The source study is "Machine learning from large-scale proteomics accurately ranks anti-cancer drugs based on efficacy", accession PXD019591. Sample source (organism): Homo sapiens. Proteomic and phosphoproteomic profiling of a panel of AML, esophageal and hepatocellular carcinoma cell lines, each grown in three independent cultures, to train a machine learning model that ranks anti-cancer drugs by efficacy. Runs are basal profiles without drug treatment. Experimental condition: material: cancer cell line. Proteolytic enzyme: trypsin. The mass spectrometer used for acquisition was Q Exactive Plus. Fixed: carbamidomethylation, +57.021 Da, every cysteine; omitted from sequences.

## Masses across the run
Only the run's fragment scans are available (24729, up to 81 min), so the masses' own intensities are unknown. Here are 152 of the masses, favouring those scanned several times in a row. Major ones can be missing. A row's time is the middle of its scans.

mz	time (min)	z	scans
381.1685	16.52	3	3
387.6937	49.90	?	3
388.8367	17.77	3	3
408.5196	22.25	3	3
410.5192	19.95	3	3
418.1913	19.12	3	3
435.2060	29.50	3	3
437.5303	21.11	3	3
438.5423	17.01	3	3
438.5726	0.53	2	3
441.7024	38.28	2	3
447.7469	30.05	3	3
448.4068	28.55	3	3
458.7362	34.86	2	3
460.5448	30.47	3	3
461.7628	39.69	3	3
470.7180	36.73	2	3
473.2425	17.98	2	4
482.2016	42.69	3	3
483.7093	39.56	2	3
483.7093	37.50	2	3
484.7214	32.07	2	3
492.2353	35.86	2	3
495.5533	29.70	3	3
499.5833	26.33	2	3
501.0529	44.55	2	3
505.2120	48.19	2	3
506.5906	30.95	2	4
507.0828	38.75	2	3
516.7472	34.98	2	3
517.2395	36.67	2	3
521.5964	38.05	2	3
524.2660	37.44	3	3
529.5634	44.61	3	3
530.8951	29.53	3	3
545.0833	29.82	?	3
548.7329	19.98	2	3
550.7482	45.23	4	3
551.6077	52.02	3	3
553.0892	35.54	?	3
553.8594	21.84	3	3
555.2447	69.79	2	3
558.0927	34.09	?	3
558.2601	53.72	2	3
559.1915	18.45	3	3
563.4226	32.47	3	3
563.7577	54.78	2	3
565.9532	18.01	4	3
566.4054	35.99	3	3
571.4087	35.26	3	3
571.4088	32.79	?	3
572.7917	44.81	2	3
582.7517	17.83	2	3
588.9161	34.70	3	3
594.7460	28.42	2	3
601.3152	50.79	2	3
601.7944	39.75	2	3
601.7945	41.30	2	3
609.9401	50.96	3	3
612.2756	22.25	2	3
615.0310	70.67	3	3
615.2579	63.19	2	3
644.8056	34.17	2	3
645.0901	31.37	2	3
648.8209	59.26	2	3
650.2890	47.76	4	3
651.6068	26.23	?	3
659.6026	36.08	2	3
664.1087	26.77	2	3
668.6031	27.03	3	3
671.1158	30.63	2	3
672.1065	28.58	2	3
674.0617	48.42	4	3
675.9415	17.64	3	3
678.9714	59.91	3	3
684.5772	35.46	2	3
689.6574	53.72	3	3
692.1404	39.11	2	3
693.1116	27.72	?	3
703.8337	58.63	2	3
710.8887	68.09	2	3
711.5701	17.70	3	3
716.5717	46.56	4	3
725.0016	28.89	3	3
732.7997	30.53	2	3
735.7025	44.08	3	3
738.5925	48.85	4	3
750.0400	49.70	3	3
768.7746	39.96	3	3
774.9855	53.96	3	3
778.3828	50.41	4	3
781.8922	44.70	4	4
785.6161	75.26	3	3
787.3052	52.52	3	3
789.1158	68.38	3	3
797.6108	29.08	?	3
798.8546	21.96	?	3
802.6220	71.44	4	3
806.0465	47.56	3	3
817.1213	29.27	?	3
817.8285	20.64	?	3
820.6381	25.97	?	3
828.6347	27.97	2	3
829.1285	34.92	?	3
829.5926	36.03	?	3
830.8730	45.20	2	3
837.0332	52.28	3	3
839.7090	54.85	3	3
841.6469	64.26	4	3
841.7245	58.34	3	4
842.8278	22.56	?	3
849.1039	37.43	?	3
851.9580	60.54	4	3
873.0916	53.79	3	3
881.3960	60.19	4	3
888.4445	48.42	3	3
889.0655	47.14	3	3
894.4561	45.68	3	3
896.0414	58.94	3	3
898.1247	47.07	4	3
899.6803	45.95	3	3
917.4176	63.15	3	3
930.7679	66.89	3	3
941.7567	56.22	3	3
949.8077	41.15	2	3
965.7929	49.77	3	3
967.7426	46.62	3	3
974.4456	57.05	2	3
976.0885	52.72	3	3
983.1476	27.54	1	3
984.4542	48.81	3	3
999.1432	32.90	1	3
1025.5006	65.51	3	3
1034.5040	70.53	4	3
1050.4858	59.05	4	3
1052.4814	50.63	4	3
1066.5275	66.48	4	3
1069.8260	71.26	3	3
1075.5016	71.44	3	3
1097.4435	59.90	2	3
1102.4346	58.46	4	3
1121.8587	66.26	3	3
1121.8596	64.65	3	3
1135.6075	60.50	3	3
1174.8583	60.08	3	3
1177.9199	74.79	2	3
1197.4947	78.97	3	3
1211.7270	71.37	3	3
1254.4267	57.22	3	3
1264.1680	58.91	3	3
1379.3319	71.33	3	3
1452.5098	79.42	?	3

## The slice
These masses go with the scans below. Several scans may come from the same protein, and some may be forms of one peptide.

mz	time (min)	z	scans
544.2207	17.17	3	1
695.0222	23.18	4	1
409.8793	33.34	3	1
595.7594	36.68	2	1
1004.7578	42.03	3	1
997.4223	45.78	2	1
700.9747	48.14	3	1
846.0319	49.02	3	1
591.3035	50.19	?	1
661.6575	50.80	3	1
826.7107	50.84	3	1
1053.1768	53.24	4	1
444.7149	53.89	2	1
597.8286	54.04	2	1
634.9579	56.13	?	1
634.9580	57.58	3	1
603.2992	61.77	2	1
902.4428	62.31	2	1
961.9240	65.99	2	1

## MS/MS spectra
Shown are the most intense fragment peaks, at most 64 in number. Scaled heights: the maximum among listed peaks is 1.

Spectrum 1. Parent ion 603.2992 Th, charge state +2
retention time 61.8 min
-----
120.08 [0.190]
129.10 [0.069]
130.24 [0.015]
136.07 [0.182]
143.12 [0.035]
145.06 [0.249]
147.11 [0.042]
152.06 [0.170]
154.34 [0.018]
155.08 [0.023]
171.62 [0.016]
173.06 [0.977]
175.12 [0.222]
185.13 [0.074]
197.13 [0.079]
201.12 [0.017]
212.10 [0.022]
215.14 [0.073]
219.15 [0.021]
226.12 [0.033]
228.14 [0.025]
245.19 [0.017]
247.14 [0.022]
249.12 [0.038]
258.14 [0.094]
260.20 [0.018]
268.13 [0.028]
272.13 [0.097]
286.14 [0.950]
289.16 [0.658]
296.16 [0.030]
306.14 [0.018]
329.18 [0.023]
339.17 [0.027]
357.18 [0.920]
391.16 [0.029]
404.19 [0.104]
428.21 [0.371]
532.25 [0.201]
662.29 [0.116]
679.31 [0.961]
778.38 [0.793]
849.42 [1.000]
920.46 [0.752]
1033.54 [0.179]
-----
Fragment ions: 849.42 y7, 173.06 b1, 679.31 y5, 286.14 b2, 357.18 b3, 778.38 y6, 920.46 y8, 289.16 y2, 428.21 b4, 145.06 a1, 175.12 y1, 532.25 y4, 120.08 F immonium, 1033.54 y9, 662.29 y5-NH3, 404.19 y3, 272.13 y2-NH3, 258.14 a2, 185.13 IA internal, 268.13 b2-H2O, 339.17 b3-H2O, 329.18 a3, 247.14 VF internal, 219.15 VF-CO internal
Matches:
* (carb)-EIAAVFQDNR	fairly high, 90%

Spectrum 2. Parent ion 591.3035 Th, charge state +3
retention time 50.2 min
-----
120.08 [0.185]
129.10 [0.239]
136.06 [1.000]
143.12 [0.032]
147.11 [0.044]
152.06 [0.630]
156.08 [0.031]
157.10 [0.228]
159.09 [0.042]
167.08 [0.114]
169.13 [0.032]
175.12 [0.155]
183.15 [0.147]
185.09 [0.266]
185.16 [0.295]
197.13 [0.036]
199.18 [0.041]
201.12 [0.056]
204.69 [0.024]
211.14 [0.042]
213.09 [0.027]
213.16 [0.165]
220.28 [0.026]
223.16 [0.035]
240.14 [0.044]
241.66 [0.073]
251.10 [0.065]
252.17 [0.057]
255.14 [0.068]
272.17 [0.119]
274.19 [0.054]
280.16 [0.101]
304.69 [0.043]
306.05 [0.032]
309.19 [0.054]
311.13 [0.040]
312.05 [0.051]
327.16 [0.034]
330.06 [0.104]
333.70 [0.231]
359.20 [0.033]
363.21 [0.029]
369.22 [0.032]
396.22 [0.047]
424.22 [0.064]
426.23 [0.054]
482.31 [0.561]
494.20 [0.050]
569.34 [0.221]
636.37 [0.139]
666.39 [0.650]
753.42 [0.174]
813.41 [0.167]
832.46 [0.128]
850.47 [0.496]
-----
Fragment ions: 666.39 y6, 482.31 y4, 850.47 y8, 185.16 a2, 185.09 PS internal, 333.70 y6++, 157.10 PS-CO internal, 569.34 y5, 753.42 y7, 213.16 b2, 175.12 y1, 183.15 PI-CO internal, 636.37 b7-H3PO4, 832.46 y8-H2O, 272.17 y2, 167.08 PS-H2O internal, 241.66 y4++, 255.14 y2-NH3, 201.12 IS internal, 426.23 b5-H3PO4, 211.14 PI internal
Matches:
* IVSGS(ph)PISTPSPSPLPR	medium, 75%
* IVS(ph)GSPISTPSPSPLPR	very low, 10%
* IVSGSPIST(ph)PSPSPLPR	very low, 5%
* IVSGSPIS(ph)TPSPSPLPR	very low, 5%

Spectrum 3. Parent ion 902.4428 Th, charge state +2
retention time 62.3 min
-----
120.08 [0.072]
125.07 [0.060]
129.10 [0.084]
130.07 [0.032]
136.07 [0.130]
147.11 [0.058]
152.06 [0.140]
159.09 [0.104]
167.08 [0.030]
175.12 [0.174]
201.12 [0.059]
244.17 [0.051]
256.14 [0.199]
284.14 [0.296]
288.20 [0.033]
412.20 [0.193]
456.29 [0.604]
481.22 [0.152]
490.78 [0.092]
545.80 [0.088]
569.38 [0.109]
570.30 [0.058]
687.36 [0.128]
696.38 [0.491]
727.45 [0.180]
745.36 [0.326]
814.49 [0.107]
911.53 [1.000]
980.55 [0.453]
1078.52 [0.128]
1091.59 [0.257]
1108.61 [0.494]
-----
Fragment ions: 911.53 y9, 456.29 y4, 1108.61 y11-H3PO4, 696.38 y13-H3PO4++, 980.55 y10-H3PO4, 745.36 y13++, 284.14 PW internal, 256.14 PW-CO internal, 412.20 PWQ internal, 727.45 y7, 175.12 y1, 1078.52 y10, 569.38 y5, 814.49 y8, 159.09 W immonium, 490.78 y10-H3PO4++, 201.12 b2, 288.20 y2
Matches:
* ISNPWQS(ph)PSGTLPALR	high, 99%

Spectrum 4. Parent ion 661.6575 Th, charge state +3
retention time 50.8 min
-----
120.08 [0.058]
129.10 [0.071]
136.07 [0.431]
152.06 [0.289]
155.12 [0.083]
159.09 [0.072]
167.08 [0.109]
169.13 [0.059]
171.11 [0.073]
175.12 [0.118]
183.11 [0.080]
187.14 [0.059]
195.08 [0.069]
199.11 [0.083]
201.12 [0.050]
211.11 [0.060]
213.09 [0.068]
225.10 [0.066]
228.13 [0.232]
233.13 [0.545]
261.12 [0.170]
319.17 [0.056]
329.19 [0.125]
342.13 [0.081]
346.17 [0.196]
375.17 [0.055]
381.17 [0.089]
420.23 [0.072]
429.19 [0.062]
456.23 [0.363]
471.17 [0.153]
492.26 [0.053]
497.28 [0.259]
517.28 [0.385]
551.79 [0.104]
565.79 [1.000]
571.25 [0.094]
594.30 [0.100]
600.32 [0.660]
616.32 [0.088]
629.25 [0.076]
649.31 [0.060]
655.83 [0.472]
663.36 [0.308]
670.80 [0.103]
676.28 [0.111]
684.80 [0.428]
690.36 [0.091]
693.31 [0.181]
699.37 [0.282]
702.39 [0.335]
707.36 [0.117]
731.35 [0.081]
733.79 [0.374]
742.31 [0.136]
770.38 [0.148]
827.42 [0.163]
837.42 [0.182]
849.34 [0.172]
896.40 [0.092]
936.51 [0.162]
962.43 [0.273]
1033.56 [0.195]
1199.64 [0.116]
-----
Fragment ions: 600.32 y11-H3PO4++, 517.28 y9++, 702.39 y6, 699.37 y13-H3PO4++, 228.13 b2, 1033.56 y9, 827.42 b15-H3PO4++, 936.51 y8, 329.19 y3, 175.12 y1, 1199.64 y11-H3PO4, 551.79 y10-H3PO4++, 896.40 b16-NH3++, 420.23 y7++, 649.31 y11++, 211.11 b2-NH3, 375.17 NPY internal, 492.26 y4
Matches:
* LNPYPTPS(ph)PPHPLYPGR	high, 99%

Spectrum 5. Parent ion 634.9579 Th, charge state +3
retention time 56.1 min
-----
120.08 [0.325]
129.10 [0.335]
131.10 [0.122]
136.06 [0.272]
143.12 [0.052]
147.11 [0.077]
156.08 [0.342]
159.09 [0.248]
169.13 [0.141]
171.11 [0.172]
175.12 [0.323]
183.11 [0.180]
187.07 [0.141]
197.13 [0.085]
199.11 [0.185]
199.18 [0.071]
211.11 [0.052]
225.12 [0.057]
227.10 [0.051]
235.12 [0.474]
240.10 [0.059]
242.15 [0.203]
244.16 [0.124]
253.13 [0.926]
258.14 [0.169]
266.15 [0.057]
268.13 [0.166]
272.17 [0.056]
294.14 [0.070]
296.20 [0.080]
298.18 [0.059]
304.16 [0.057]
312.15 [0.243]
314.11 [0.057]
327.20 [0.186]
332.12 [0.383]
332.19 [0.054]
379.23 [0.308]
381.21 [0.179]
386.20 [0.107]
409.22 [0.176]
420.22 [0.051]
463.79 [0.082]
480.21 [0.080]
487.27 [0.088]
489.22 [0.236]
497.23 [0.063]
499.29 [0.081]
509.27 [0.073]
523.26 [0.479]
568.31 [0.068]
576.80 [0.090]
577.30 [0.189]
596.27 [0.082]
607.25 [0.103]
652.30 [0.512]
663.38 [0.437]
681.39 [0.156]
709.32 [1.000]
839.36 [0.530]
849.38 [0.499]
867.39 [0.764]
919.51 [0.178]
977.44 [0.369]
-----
Fragment ions: 709.32 y6, 253.13 y4-H2O++, 867.39 y8, 652.30 y5, 849.38 y8-H2O, 523.26 y4, 977.44 y9-H2O, 120.08 F immonium, 175.12 y1, 489.22 y9-H2O++, 242.15 LQ internal, 409.22 y3, 171.11 GL internal, 258.14 b3, 681.39 b7-H3PO4, 187.07 GE internal, 386.20 b4, 499.29 b5, 568.31 b6-H3PO4, 143.12 GL-CO internal
Matches:
* SGLQLS(ph)LEQGTGENSFR	medium, 65%
* SGLQLSLEQGT(ph)GENSFR	very low, 35%

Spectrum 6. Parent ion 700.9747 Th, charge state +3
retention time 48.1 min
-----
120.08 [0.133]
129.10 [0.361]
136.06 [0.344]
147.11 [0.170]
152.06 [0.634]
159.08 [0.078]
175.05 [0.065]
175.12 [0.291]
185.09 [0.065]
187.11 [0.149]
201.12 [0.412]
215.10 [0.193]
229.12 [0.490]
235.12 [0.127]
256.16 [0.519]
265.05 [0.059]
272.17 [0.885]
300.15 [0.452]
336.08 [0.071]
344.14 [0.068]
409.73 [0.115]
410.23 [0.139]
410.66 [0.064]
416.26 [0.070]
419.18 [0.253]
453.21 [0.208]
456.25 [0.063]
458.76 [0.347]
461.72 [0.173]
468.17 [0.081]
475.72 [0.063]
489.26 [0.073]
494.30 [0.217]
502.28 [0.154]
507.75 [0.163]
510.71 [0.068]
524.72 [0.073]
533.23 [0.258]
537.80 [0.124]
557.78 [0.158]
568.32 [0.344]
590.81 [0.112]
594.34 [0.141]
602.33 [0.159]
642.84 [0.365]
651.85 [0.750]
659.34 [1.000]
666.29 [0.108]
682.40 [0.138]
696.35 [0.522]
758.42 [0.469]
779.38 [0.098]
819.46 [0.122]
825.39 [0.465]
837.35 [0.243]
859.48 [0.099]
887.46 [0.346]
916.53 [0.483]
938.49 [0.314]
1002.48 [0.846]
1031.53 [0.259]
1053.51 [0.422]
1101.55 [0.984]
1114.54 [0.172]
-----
Fragment ions: 696.35 y6, 825.39 y7, 1053.51 y9, 129.10 y1-H2O, 938.49 y8, 533.23 b10-H3PO4++, 419.18 b8-H3PO4++, 837.35 b8-H3PO4, 494.30 y4, 147.11 y1, 120.08 F immonium, 468.17 b8++, 475.72 b9-H3PO4++
Matches:
* T(ph)KSHDDGNIDLESDSFLK	low, 50%
* TKS(ph)HDDGNIDLESDSFLK	low, 40%

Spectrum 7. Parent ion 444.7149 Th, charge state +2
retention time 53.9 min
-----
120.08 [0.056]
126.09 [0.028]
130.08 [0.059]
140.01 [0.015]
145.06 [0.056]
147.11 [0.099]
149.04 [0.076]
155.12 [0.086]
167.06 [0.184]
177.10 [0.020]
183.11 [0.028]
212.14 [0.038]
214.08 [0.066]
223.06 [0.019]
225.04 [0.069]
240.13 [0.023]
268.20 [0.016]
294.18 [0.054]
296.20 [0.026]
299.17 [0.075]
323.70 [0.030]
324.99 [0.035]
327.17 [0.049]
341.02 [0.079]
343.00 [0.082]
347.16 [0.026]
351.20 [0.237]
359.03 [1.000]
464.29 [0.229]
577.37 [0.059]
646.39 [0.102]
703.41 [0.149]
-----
Fragment ions: 351.20 y3, 464.29 y4, 703.41 y7-H3PO4, 646.39 y6-H3PO4, 147.11 y1, 214.08 b3-H3PO4, 130.08 y1-NH3, 577.37 y5, 120.08 F immonium, 145.06 b2, 294.18 y2, 327.17 b4-H3PO4, 323.70 y6-H3PO4++
Matches:
* SGS(ph)LLGFK	high, 99%

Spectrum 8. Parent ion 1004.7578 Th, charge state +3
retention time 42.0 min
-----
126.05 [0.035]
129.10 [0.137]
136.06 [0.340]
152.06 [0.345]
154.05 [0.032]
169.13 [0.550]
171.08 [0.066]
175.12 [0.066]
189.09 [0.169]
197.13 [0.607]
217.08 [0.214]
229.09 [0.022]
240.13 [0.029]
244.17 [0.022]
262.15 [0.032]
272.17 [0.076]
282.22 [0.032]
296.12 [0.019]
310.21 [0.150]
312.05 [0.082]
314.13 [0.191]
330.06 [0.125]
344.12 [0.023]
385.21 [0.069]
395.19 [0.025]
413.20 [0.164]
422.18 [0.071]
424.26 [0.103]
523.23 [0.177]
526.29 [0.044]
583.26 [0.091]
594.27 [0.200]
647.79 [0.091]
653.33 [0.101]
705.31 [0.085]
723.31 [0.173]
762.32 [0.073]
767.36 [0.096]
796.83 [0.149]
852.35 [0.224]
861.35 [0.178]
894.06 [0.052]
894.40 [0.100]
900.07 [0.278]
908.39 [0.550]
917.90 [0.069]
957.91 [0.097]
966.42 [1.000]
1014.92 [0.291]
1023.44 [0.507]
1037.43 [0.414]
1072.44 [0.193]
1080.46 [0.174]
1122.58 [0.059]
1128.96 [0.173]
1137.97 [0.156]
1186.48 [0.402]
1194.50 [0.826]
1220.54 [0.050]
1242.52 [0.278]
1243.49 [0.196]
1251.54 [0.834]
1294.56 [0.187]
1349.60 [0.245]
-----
Fragment ions: 966.42 b9-NH3, 1251.54 y22-H3PO4++, 197.13 PV internal, 908.39 y8, 169.13 PV-CO internal, 1023.44 y18-H3PO4++, 1037.43 y9, 1349.60 y24-H3PO4++, 217.08 b2, 594.27 y5, 1072.44 y18++, 314.13 b3, 1294.56 y11, 861.35 y15-H3PO4++, 523.23 y4, 723.31 y6, 189.09 a2, 413.20 b4, 1137.97 y20-H3PO4++, 310.21 PVI internal, 796.83 y14-H3PO4++, 424.26 PVIN internal, 653.33 PVINND internal, 647.79 y11++, 583.26 y10++, 705.31 y12++, 762.32 y13++, 422.18 y3, 917.90 y16-H3PO4++, 385.21 a4, 175.12 y1, 526.29 b5, 262.15 y2, 395.19 b4-H2O, 344.12 NND internal, 229.09 NN internal, 296.12 b3-H2O
Matches:
* SEPVINNDNPLES(ph)NDEKEGQEATCSR	high, 99%

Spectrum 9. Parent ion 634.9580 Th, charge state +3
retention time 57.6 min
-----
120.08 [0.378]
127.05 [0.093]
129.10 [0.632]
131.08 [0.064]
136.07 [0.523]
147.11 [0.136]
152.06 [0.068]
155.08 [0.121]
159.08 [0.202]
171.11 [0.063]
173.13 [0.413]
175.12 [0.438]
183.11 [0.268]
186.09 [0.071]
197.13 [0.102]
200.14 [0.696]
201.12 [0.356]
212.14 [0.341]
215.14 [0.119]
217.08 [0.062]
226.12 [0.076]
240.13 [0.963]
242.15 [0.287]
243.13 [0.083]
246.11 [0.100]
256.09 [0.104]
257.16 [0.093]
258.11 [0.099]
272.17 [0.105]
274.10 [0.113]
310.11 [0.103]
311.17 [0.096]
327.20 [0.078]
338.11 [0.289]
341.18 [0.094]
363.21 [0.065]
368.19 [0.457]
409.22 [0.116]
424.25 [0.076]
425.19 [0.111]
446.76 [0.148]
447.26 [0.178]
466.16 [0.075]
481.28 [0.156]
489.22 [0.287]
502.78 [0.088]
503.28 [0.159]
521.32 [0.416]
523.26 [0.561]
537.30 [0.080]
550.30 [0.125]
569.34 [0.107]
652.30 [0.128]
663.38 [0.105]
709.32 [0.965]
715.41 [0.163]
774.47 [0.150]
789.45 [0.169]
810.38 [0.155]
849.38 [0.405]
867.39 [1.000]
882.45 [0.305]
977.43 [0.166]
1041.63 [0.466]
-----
Fragment ions: 867.39 y8, 709.32 y6, 240.13 b3-H3PO4, 523.26 y4, 368.19 b4-H3PO4, 175.12 y1, 173.13 LS-CO internal, 849.38 y8-H2O, 120.08 F immonium, 201.12 LS internal, 338.11 b3, 489.22 y9-H2O++, 242.15 LQ internal, 183.11 LS-H2O internal, 977.43 y9-H2O, 481.28 b5-H3PO4, 810.38 y7, 652.30 y5, 409.22 y3, 425.19 y8-H2O++, 310.11 a3, 258.11 EQ internal, 127.05 b2-H3PO4, 466.16 b4, 186.09 QG internal, 171.11 GL internal
Matches:
* S(ph)GLQLSLEQGTGENSFR	high, 99%

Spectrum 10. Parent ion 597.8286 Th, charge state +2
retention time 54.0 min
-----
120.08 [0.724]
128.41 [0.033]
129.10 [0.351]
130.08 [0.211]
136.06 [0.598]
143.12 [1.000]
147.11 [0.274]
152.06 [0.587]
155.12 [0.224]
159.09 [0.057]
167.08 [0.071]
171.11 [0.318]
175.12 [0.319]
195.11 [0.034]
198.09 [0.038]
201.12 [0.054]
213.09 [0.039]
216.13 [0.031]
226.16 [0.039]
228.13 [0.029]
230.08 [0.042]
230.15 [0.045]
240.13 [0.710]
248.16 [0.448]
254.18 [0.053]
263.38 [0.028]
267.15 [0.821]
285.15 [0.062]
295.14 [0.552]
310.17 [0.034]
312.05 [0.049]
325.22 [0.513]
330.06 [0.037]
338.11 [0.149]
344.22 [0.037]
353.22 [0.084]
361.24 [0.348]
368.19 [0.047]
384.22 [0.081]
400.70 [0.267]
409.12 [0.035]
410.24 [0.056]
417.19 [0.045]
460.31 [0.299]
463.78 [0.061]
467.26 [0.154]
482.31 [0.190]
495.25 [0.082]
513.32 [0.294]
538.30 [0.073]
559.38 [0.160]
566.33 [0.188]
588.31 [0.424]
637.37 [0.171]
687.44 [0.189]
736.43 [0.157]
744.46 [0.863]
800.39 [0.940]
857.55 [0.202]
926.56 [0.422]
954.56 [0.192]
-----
Fragment ions: 143.12 a2, 744.46 y7, 240.13 b3-H3PO4, 248.16 y2, 926.56 y9-H3PO4, 129.10 y1-H2O, 361.24 y3, 171.11 b2, 460.31 y4, 513.32 y10-H3PO4++, 147.11 y1, 857.55 y8, 687.44 y6, 637.37 b7-H3PO4, 559.38 y5, 736.43 b8-H3PO4, 338.11 b3, 353.22 b4-H3PO4, 384.22 GQVV internal, 538.30 b6-H3PO4, 285.15 GQV internal, 463.78 y9-H3PO4++, 410.24 b5-H3PO4, 230.15 y2-H2O, 344.22 y6++, 228.13 QV internal
Matches:
* AVS(ph)LGQVVITK	high, 99%

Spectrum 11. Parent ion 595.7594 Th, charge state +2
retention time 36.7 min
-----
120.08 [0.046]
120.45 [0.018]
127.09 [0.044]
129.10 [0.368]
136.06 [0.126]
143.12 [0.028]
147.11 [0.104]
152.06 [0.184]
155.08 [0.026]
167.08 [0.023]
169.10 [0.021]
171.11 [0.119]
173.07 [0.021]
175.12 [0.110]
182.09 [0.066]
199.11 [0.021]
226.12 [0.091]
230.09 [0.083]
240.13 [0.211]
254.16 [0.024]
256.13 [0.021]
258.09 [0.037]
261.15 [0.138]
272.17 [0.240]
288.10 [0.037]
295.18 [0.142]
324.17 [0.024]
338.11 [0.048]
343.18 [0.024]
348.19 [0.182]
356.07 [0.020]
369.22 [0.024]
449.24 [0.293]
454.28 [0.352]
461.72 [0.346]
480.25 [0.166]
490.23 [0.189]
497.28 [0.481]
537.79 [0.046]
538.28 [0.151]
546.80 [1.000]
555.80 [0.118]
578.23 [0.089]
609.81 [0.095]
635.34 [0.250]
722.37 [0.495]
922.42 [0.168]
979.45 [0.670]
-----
Fragment ions: 979.45 y10-H3PO4, 722.37 y7, 129.10 y1-H2O, 461.72 y9-H3PO4++, 449.24 y4, 635.34 y6, 240.13 b3-H3PO4, 490.23 y10-H3PO4++, 348.19 y3, 922.42 y9-H3PO4, 261.15 y2, 171.11 b2, 147.11 y1, 338.11 b3, 143.12 a2
Matches:
* IGS(ph)MSSVTSNK	high, 99%

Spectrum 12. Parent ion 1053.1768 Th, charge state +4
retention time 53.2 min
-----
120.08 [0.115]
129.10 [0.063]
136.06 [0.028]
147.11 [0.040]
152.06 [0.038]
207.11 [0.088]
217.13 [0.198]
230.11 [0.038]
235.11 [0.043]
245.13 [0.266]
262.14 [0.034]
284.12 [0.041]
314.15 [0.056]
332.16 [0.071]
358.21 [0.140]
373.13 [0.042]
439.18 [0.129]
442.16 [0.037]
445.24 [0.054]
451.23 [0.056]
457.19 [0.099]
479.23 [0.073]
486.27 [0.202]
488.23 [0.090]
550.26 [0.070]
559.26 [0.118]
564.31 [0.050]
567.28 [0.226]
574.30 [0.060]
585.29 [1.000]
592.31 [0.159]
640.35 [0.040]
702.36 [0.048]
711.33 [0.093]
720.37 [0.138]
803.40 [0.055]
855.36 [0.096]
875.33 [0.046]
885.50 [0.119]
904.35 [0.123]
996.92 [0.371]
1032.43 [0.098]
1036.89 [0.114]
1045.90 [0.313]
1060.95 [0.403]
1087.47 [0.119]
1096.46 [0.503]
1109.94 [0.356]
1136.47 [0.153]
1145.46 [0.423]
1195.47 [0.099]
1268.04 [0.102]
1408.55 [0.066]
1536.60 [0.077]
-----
Fragment ions: 585.29 y5, 1145.46 y22-H3PO4++, 1109.94 y21-H3PO4++, 1045.90 y19-H3PO4++, 245.13 PF internal, 567.28 y5-H2O, 486.27 PFLQ internal, 217.13 PF-CO internal, 592.31 b5, 358.21 PFL internal, 720.37 b6, 439.18 PPED internal, 904.35 y16-H3PO4++, 120.08 F immonium, 711.33 y7-H3PO4, 488.23 y4, 207.11 a2, 479.23 b4, 332.16 b3, 129.10 y1-H2O, 574.30 b5-H2O, 314.15 b3-H2O, 451.23 a4, 803.40 b7-H2O, 445.24 SPFL internal, 564.31 a5, 702.36 b6-H2O, 235.11 b2, 373.13 QDE internal, 284.12 PAD internal, 147.11 y1, 230.11 QT internal, 262.14 y2
Matches:
* FSPFLQTAEDNTQDEVAGAPADHHGPS(ph)DEEQGS(ph)PPEDK	fairly high, 90%

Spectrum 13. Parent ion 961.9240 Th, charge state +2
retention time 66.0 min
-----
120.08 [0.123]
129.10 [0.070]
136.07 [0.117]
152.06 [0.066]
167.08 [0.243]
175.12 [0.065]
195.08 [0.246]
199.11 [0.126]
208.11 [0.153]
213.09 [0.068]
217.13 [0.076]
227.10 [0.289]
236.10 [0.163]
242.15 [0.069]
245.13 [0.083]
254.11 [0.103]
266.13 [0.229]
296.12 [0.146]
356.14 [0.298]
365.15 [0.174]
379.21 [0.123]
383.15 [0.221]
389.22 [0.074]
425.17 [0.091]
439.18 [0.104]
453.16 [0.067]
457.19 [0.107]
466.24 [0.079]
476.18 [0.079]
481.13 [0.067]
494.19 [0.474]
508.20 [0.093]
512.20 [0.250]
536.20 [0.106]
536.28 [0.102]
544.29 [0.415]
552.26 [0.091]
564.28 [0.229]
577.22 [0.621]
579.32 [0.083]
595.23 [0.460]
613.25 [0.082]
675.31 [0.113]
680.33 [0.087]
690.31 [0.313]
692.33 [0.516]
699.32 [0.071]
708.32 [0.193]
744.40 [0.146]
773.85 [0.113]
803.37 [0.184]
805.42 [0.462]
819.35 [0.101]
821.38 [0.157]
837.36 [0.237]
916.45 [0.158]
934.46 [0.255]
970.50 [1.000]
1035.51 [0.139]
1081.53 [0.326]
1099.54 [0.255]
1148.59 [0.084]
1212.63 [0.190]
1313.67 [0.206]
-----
Fragment ions: 970.50 y8, 692.33 PESLHQ internal, 544.29 y4, 1081.53 y9-H2O, 356.14 PEE internal, 1099.54 y9, 512.20 b5-H3PO4, 564.28 PESLH internal, 383.15 b4-H3PO4, 1313.67 y11, 1212.63 y10, 744.40 y6, 120.08 F immonium, 379.21 LHQ internal, 773.85 b14-H3PO4++, 457.19 PEET internal, 254.11 b3-H3PO4, 613.25 b6-H3PO4, 466.24 SLHQ internal, 389.22 y3-H2O, 699.32 PEETIE internal, 481.13 b4
Matches:
* SS(ph)PEETIEPESLHQLF	fairly high, 85%
* S(ph)SPEETIEPESLHQLF	very low, 15%

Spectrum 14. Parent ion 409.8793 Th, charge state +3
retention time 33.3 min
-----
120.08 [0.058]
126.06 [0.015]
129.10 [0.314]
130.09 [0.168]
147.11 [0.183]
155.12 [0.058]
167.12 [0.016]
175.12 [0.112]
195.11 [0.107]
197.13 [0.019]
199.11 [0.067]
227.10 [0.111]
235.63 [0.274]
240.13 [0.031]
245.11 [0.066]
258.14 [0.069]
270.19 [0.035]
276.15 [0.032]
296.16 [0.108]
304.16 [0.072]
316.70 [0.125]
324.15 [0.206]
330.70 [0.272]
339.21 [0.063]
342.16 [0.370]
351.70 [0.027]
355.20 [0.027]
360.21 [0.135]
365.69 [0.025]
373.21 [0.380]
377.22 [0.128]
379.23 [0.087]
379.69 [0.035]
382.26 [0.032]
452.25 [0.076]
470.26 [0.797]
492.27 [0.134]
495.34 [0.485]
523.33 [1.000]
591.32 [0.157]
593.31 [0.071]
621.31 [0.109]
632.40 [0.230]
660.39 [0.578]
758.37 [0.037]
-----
Fragment ions: 523.33 b5-H3PO4, 470.26 y4, 660.39 b6-H3PO4, 373.21 y3, 129.10 y1-H2O, 235.63 y4++, 330.70 b6-H3PO4++, 324.15 PPE internal, 147.11 y1, 130.09 y1-NH3, 492.27 b9-H3PO4++, 377.22 prec-H3PO4+++, 227.10 PE internal, 621.31 b5, 195.11 PP internal, 379.23 b7-H3PO4++, 452.25 y4-H2O, 304.16 y5++, 593.31 a5, 258.14 y2-H2O, 199.11 PE-CO internal, 339.21 b3-H3PO4, 758.37 b6, 379.69 b6++, 270.19 b2, 276.15 y2, 355.20 y3-H2O, 351.70 y6-H2O++, 167.12 PP-CO internal
Matches:
* RLS(ph)ALHPPEK	high, 99%

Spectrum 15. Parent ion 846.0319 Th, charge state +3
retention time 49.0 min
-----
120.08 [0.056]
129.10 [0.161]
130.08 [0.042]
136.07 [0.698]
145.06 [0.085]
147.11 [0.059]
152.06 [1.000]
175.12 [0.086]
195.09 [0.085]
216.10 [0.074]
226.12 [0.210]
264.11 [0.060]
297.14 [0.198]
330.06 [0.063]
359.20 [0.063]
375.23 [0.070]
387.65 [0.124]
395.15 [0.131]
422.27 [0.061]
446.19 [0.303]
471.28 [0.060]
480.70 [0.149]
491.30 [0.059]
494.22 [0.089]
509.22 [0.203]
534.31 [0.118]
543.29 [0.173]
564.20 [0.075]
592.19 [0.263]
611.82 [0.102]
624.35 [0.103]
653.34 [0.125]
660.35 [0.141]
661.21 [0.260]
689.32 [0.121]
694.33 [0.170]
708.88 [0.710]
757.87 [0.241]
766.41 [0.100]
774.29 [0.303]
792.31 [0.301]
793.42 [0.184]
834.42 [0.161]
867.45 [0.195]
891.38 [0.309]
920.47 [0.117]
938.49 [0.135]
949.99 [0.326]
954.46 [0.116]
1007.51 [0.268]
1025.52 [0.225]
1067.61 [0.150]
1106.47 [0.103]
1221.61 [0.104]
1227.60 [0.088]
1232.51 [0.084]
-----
Fragment ions: 891.38 b8, 446.19 b8++, 774.29 b7-H2O, 792.31 b7, 592.19 b5, 661.21 b6-H2O, 1025.52 y10-H3PO4, 509.22 b10-H2O++, 867.45 y8-H3PO4, 694.33 b7-H3PO4, 129.10 y1-H2O, 480.70 b9-H2O++, 938.49 y9-H3PO4, 395.15 b4-H3PO4, 387.65 b7-H2O++, 1106.47 b11, 766.41 y7-H3PO4, 494.22 b5-H3PO4, 195.09 b2, 1232.51 b13-H2O, 564.20 a5, 216.10 SGA internal, 422.27 y3, 264.11 b3-H3PO4, 147.11 y1, 491.30 y4-H3PO4, 120.08 F immonium, 130.08 y1-NH3
Matches:
* HGS(ph)MVSLVSGASGYSATSTSS(ph)FKK	medium, 70%
* HGS(ph)MVSLVSGASGYSATS(ph)TSSFKK	very low, 10%
* HGS(ph)MVSLVSGASGYSATSTS(ph)SFKK	very low, 10%
* HGS(ph)MVSLVSGASGYSATST(ph)SSFKK	very low, 5%

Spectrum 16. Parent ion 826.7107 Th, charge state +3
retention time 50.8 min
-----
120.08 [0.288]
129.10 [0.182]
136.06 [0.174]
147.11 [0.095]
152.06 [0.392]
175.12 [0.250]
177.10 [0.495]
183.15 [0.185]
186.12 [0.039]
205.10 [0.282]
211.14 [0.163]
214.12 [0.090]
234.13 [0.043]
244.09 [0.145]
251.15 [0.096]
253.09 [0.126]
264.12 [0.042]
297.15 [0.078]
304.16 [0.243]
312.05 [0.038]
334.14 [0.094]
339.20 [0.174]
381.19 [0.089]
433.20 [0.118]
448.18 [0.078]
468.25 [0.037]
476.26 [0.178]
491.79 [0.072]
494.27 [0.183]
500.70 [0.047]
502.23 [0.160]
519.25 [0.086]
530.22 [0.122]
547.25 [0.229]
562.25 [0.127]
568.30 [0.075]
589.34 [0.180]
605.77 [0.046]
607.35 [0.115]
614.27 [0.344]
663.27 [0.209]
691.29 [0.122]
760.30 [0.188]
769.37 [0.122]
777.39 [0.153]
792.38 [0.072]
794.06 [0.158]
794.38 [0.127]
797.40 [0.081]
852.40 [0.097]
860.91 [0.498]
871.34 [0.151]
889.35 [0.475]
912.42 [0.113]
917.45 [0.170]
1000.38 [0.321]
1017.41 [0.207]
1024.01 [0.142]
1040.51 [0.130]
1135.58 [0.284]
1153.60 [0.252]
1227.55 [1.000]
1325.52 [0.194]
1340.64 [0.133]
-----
Fragment ions: 1227.55 y10-H3PO4, 860.91 y14-H3PO4++, 177.10 a2, 889.35 y7-H3PO4, 614.27 y10-H3PO4++, 120.08 F immonium, 1135.58 b10-H2O, 205.10 b2, 1153.60 b10, 175.12 y1, 304.16 y2, 547.25 b5, 663.27 y10++, 1017.41 y8-H3PO4, 1325.52 y10, 760.30 y6-H3PO4, 183.15 LP-CO internal, 494.27 IHDK internal, 339.20 PLQ internal, 917.45 y15-H3PO4++, 211.14 LP internal, 244.09 EN internal, 1024.01 y17-H3PO4++, 1340.64 y11-H3PO4, 1040.51 b9, 562.25 y4, 253.09 HD internal, 530.22 b5-NH3, 691.29 y5, 433.20 y3, 912.42 b8, 251.15 IH internal, 334.14 b3, 214.12 NV internal, 381.19 HDK internal, 519.25 a5, 448.18 b4, 568.30 b10-H2O++, 792.38 y13-H3PO4++, 186.12 NV-CO internal, 468.25 PLQE internal
Matches:
* GFENVIHDKLPLQES(ph)EEEER	high, 99%

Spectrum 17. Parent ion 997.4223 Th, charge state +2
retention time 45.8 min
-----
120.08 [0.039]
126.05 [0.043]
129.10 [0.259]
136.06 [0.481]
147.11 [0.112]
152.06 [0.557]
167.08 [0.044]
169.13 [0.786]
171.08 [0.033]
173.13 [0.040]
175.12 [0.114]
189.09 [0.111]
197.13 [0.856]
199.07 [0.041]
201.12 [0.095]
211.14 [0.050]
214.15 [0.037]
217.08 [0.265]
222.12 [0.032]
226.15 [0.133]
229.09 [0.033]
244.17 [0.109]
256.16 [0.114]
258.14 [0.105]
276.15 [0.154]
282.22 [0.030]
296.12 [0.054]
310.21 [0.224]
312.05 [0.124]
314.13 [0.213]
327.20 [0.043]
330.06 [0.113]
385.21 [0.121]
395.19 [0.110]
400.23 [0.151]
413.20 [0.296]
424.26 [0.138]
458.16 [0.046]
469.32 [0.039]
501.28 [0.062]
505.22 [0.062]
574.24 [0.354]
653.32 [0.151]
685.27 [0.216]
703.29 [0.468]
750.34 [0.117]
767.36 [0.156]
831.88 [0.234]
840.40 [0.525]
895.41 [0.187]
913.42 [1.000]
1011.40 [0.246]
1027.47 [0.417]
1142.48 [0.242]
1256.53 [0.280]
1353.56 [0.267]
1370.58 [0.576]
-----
Against scan 8, the neutral mass is about 1018.42 Da lighter. Shared peaks include scan 8's b2, b3 and b4.
Fragment ions: 913.42 y8-H3PO4, 197.13 PV internal, 169.13 PV-CO internal, 1370.58 y12-H3PO4, 840.40 y15-H3PO4++, 703.29 y6-H3PO4, 1027.47 y9-H3PO4, 574.24 y5-H3PO4, 413.20 b4, 1256.53 y11-H3PO4, 217.08 b2, 129.10 y1-H2O, 1011.40 y8, 1142.48 y10-H3PO4, 310.21 PVI internal, 314.13 b3, 276.15 y2, 653.32 PVINND internal, 424.26 PVIN internal, 385.21 a4, 147.11 y1, 189.09 a2, 395.19 b4-H2O, 258.14 y2-H2O, 505.22 y4, 296.12 b3-H2O, 211.14 PL internal, 458.16 NNDN internal, 327.20 VIN internal, 199.07 b2-H2O, 229.09 NN internal
Matches:
* SEPVINNDNPLES(ph)NDEK	high, 99%

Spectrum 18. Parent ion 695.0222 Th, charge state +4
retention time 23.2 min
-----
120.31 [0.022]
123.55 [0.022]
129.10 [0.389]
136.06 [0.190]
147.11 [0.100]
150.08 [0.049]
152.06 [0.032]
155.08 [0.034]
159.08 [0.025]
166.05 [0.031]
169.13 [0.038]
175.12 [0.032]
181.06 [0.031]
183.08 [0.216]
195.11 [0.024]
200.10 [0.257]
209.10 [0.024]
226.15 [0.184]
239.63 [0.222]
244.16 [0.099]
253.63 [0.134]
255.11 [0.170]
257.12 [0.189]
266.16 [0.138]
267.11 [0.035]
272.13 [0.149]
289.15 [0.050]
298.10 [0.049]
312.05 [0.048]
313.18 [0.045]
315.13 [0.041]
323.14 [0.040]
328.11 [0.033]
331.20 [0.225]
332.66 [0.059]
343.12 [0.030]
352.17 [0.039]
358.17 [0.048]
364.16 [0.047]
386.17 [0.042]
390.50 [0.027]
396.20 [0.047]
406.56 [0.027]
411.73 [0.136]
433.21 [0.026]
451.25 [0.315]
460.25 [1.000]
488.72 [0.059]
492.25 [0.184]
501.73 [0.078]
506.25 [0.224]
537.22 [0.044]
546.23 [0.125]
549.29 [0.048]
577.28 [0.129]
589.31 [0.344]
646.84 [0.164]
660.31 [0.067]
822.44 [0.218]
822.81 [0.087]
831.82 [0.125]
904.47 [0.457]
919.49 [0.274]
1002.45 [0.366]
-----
Fragment ions: 460.25 y8++, 129.10 y1-H2O, 589.31 PPEHK internal, 451.25 y8-H2O++, 919.49 y8, 331.20 y3, 506.25 b4, 822.44 y7, 492.25 PEHK internal, 226.15 KP internal, 255.11 b2-NH3, 272.13 b2, 266.16 HK internal, 411.73 y7++, 253.63 b4++, 577.28 b5, 546.23 b11-H3PO4++, 147.11 y1, 332.66 b6++, 488.72 b10-H3PO4++, 289.15 b5++, 549.29 a5, 364.16 PEH internal, 313.18 y3-H2O, 267.11 EH internal, 159.08 AS internal, 195.11 PP internal, 209.10 HA internal
Matches:
* DRPHASGT(ph)DGDES(ph)EEDPPEHKPSK	low, 50%
* DRPHAS(ph)GTDGDES(ph)EEDPPEHKPSK	low, 40%

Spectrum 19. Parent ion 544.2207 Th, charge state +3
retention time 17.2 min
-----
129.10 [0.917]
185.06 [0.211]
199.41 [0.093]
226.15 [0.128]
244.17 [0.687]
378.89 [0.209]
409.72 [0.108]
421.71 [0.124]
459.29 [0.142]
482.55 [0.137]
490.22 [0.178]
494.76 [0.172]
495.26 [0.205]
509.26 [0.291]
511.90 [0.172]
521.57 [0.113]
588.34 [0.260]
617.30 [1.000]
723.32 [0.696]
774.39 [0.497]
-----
Fragment ions: 617.30 y11++, 129.10 y1-H2O, 244.17 y2, 774.39 y7, 509.26 y9++, 588.34 y5, 185.06 b2-H3PO4, 459.29 y4, 226.15 y2-H2O
Matches:
* DS(ph)DSEDKGEESKPK	high, 98%

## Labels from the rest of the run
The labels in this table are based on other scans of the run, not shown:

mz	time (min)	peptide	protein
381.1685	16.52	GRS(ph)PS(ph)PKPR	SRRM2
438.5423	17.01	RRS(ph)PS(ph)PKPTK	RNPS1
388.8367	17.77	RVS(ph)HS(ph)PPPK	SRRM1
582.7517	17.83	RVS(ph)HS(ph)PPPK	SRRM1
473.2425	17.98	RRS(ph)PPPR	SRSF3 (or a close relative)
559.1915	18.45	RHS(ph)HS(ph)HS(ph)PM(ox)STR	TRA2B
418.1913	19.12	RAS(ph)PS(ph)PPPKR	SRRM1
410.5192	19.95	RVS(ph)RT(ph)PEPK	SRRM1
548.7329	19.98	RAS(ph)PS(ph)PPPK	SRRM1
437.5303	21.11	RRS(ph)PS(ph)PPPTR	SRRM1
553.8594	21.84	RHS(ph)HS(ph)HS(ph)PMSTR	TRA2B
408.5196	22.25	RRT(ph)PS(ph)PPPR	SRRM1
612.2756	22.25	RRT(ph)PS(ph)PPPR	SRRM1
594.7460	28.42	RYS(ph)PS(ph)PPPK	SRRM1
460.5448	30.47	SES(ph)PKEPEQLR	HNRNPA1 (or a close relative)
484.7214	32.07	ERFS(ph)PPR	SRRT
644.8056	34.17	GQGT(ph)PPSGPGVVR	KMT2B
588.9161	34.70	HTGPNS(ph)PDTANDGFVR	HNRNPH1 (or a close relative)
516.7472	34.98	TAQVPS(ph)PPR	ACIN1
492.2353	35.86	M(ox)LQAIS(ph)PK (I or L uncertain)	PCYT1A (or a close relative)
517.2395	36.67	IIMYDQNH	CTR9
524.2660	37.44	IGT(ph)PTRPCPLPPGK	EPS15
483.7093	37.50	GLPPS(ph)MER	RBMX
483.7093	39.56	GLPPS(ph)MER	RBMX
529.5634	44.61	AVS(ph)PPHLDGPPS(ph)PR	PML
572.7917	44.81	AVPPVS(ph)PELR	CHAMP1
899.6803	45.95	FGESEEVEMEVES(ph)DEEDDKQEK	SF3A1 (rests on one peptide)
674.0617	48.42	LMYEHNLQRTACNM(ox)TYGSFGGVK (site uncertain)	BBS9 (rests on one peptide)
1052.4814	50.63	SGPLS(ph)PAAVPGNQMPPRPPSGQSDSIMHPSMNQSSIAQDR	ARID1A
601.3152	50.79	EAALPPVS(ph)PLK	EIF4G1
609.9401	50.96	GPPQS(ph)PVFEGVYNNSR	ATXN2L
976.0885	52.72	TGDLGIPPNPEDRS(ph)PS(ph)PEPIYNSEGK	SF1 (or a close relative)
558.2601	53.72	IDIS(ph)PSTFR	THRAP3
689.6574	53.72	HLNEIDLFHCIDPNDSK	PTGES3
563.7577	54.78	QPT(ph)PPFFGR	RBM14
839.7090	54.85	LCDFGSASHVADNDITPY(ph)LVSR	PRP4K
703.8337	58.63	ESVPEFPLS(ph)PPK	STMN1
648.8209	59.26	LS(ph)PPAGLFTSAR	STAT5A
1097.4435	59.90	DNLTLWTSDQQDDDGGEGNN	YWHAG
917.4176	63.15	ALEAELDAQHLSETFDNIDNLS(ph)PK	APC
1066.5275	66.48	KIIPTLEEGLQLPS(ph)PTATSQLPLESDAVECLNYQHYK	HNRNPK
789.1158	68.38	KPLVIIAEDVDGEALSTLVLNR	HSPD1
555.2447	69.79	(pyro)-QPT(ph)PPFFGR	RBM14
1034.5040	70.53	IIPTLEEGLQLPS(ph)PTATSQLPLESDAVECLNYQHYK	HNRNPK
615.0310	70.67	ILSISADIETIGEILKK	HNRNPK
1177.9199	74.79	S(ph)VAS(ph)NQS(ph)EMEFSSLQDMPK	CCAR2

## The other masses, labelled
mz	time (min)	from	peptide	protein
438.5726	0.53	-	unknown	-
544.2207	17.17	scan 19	DS(ph)DSEDKGEESKPK	CBX1
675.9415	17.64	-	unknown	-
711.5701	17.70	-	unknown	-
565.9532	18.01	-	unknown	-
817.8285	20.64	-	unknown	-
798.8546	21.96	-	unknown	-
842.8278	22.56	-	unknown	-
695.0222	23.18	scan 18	DRPHASGT(ph)DGDES(ph)EEDPPEHKPSK (site uncertain)	TGS1
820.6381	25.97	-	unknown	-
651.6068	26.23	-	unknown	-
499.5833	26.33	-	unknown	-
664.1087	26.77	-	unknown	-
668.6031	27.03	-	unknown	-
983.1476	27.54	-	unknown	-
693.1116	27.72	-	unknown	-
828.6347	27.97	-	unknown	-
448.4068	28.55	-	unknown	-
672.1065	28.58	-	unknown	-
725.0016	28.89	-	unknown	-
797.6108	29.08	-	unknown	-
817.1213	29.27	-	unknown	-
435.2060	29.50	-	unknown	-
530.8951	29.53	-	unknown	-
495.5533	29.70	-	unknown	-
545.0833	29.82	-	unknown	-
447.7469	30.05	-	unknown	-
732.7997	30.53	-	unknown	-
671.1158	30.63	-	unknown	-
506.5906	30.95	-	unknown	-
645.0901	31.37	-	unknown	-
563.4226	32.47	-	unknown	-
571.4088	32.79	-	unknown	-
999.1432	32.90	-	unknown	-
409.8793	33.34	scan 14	RLS(ph)ALHPPEK	SRPRA
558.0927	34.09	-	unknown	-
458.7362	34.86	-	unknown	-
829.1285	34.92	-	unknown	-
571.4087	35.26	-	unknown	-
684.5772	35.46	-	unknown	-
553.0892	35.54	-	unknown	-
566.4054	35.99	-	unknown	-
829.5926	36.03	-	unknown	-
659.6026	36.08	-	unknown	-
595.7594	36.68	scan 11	IGS(ph)MSSVTSNK	ITPRID2
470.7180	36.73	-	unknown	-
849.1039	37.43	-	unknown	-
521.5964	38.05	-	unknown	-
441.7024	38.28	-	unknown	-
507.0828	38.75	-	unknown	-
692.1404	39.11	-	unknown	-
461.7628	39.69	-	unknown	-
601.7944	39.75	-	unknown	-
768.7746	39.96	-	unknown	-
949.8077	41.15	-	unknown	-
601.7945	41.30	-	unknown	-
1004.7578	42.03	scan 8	SEPVINNDNPLES(ph)NDEKEGQEATCSR	SP100
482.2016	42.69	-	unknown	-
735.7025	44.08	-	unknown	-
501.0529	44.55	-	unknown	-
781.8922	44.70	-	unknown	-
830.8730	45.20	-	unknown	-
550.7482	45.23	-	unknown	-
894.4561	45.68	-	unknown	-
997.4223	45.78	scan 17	SEPVINNDNPLES(ph)NDEK	SP100
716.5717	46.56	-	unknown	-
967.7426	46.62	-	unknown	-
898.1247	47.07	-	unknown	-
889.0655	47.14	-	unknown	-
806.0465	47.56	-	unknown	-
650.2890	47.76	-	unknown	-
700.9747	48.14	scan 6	T(ph)KSHDDGNIDLESDSFLK (site uncertain)	SON
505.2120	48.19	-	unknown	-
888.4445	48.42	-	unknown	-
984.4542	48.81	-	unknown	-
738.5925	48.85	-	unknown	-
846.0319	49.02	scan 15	HGS(ph)MVSLVSGASGYSATSTSS(ph)FKK (site uncertain)	CERT1
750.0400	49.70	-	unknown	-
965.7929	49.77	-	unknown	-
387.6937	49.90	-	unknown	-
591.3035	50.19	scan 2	IVSGS(ph)PISTPSPSPLPR (site uncertain)	YEATS2
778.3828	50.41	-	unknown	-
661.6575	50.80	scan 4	LNPYPTPS(ph)PPHPLYPGR	TJAP1
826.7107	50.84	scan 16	GFENVIHDKLPLQES(ph)EEEER	SP100
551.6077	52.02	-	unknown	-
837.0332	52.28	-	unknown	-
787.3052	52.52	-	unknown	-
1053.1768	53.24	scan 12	FSPFLQTAEDNTQDEVAGAPADHHGPS(ph)DEEQGS(ph)PPEDK	RREB1
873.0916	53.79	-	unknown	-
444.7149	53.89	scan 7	SGS(ph)LLGFK	TGS1
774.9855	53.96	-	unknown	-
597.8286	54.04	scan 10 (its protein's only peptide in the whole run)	AVS(ph)LGQVVITK	KDM4B (rests on one peptide)
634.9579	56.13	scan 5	SGLQLS(ph)LEQGTGENSFR (site uncertain)	SP100
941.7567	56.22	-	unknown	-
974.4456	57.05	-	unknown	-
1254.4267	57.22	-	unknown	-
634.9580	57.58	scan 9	S(ph)GLQLSLEQGTGENSFR	SP100
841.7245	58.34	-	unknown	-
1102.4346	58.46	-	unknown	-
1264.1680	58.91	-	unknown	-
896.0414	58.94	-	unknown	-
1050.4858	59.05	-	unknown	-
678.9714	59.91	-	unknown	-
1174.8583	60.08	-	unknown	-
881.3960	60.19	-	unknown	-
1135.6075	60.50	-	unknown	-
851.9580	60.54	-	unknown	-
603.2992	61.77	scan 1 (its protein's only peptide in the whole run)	(carb)-EIAAVFQDNR	MRPL10 (rests on one peptide)
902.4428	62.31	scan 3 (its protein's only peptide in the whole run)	ISNPWQS(ph)PSGTLPALR	MTX1 (rests on one peptide)
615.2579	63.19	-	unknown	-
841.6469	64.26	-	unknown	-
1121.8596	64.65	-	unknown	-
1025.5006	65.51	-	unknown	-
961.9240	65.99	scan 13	SS(ph)PEETIEPESLHQLF (site uncertain)	POGZ
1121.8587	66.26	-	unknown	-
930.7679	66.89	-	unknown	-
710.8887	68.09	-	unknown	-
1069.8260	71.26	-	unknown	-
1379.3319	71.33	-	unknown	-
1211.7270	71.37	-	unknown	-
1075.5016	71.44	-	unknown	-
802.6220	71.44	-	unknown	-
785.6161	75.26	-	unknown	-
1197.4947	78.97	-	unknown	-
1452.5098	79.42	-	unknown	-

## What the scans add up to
- Scans 5, 8, 9, 16 and 17: 4 peptides of Nuclear autoantigen Sp-100 (SP100, P23497). These scans cover residues 143-162, 166-182 and 350-375 of its 879 residues.
- Scans 7 and 18: 2 peptides of Trimethylguanosine synthase (TGS1, Q96RS0). These scans cover residues 400-423 and 443-450 of its 853 residues.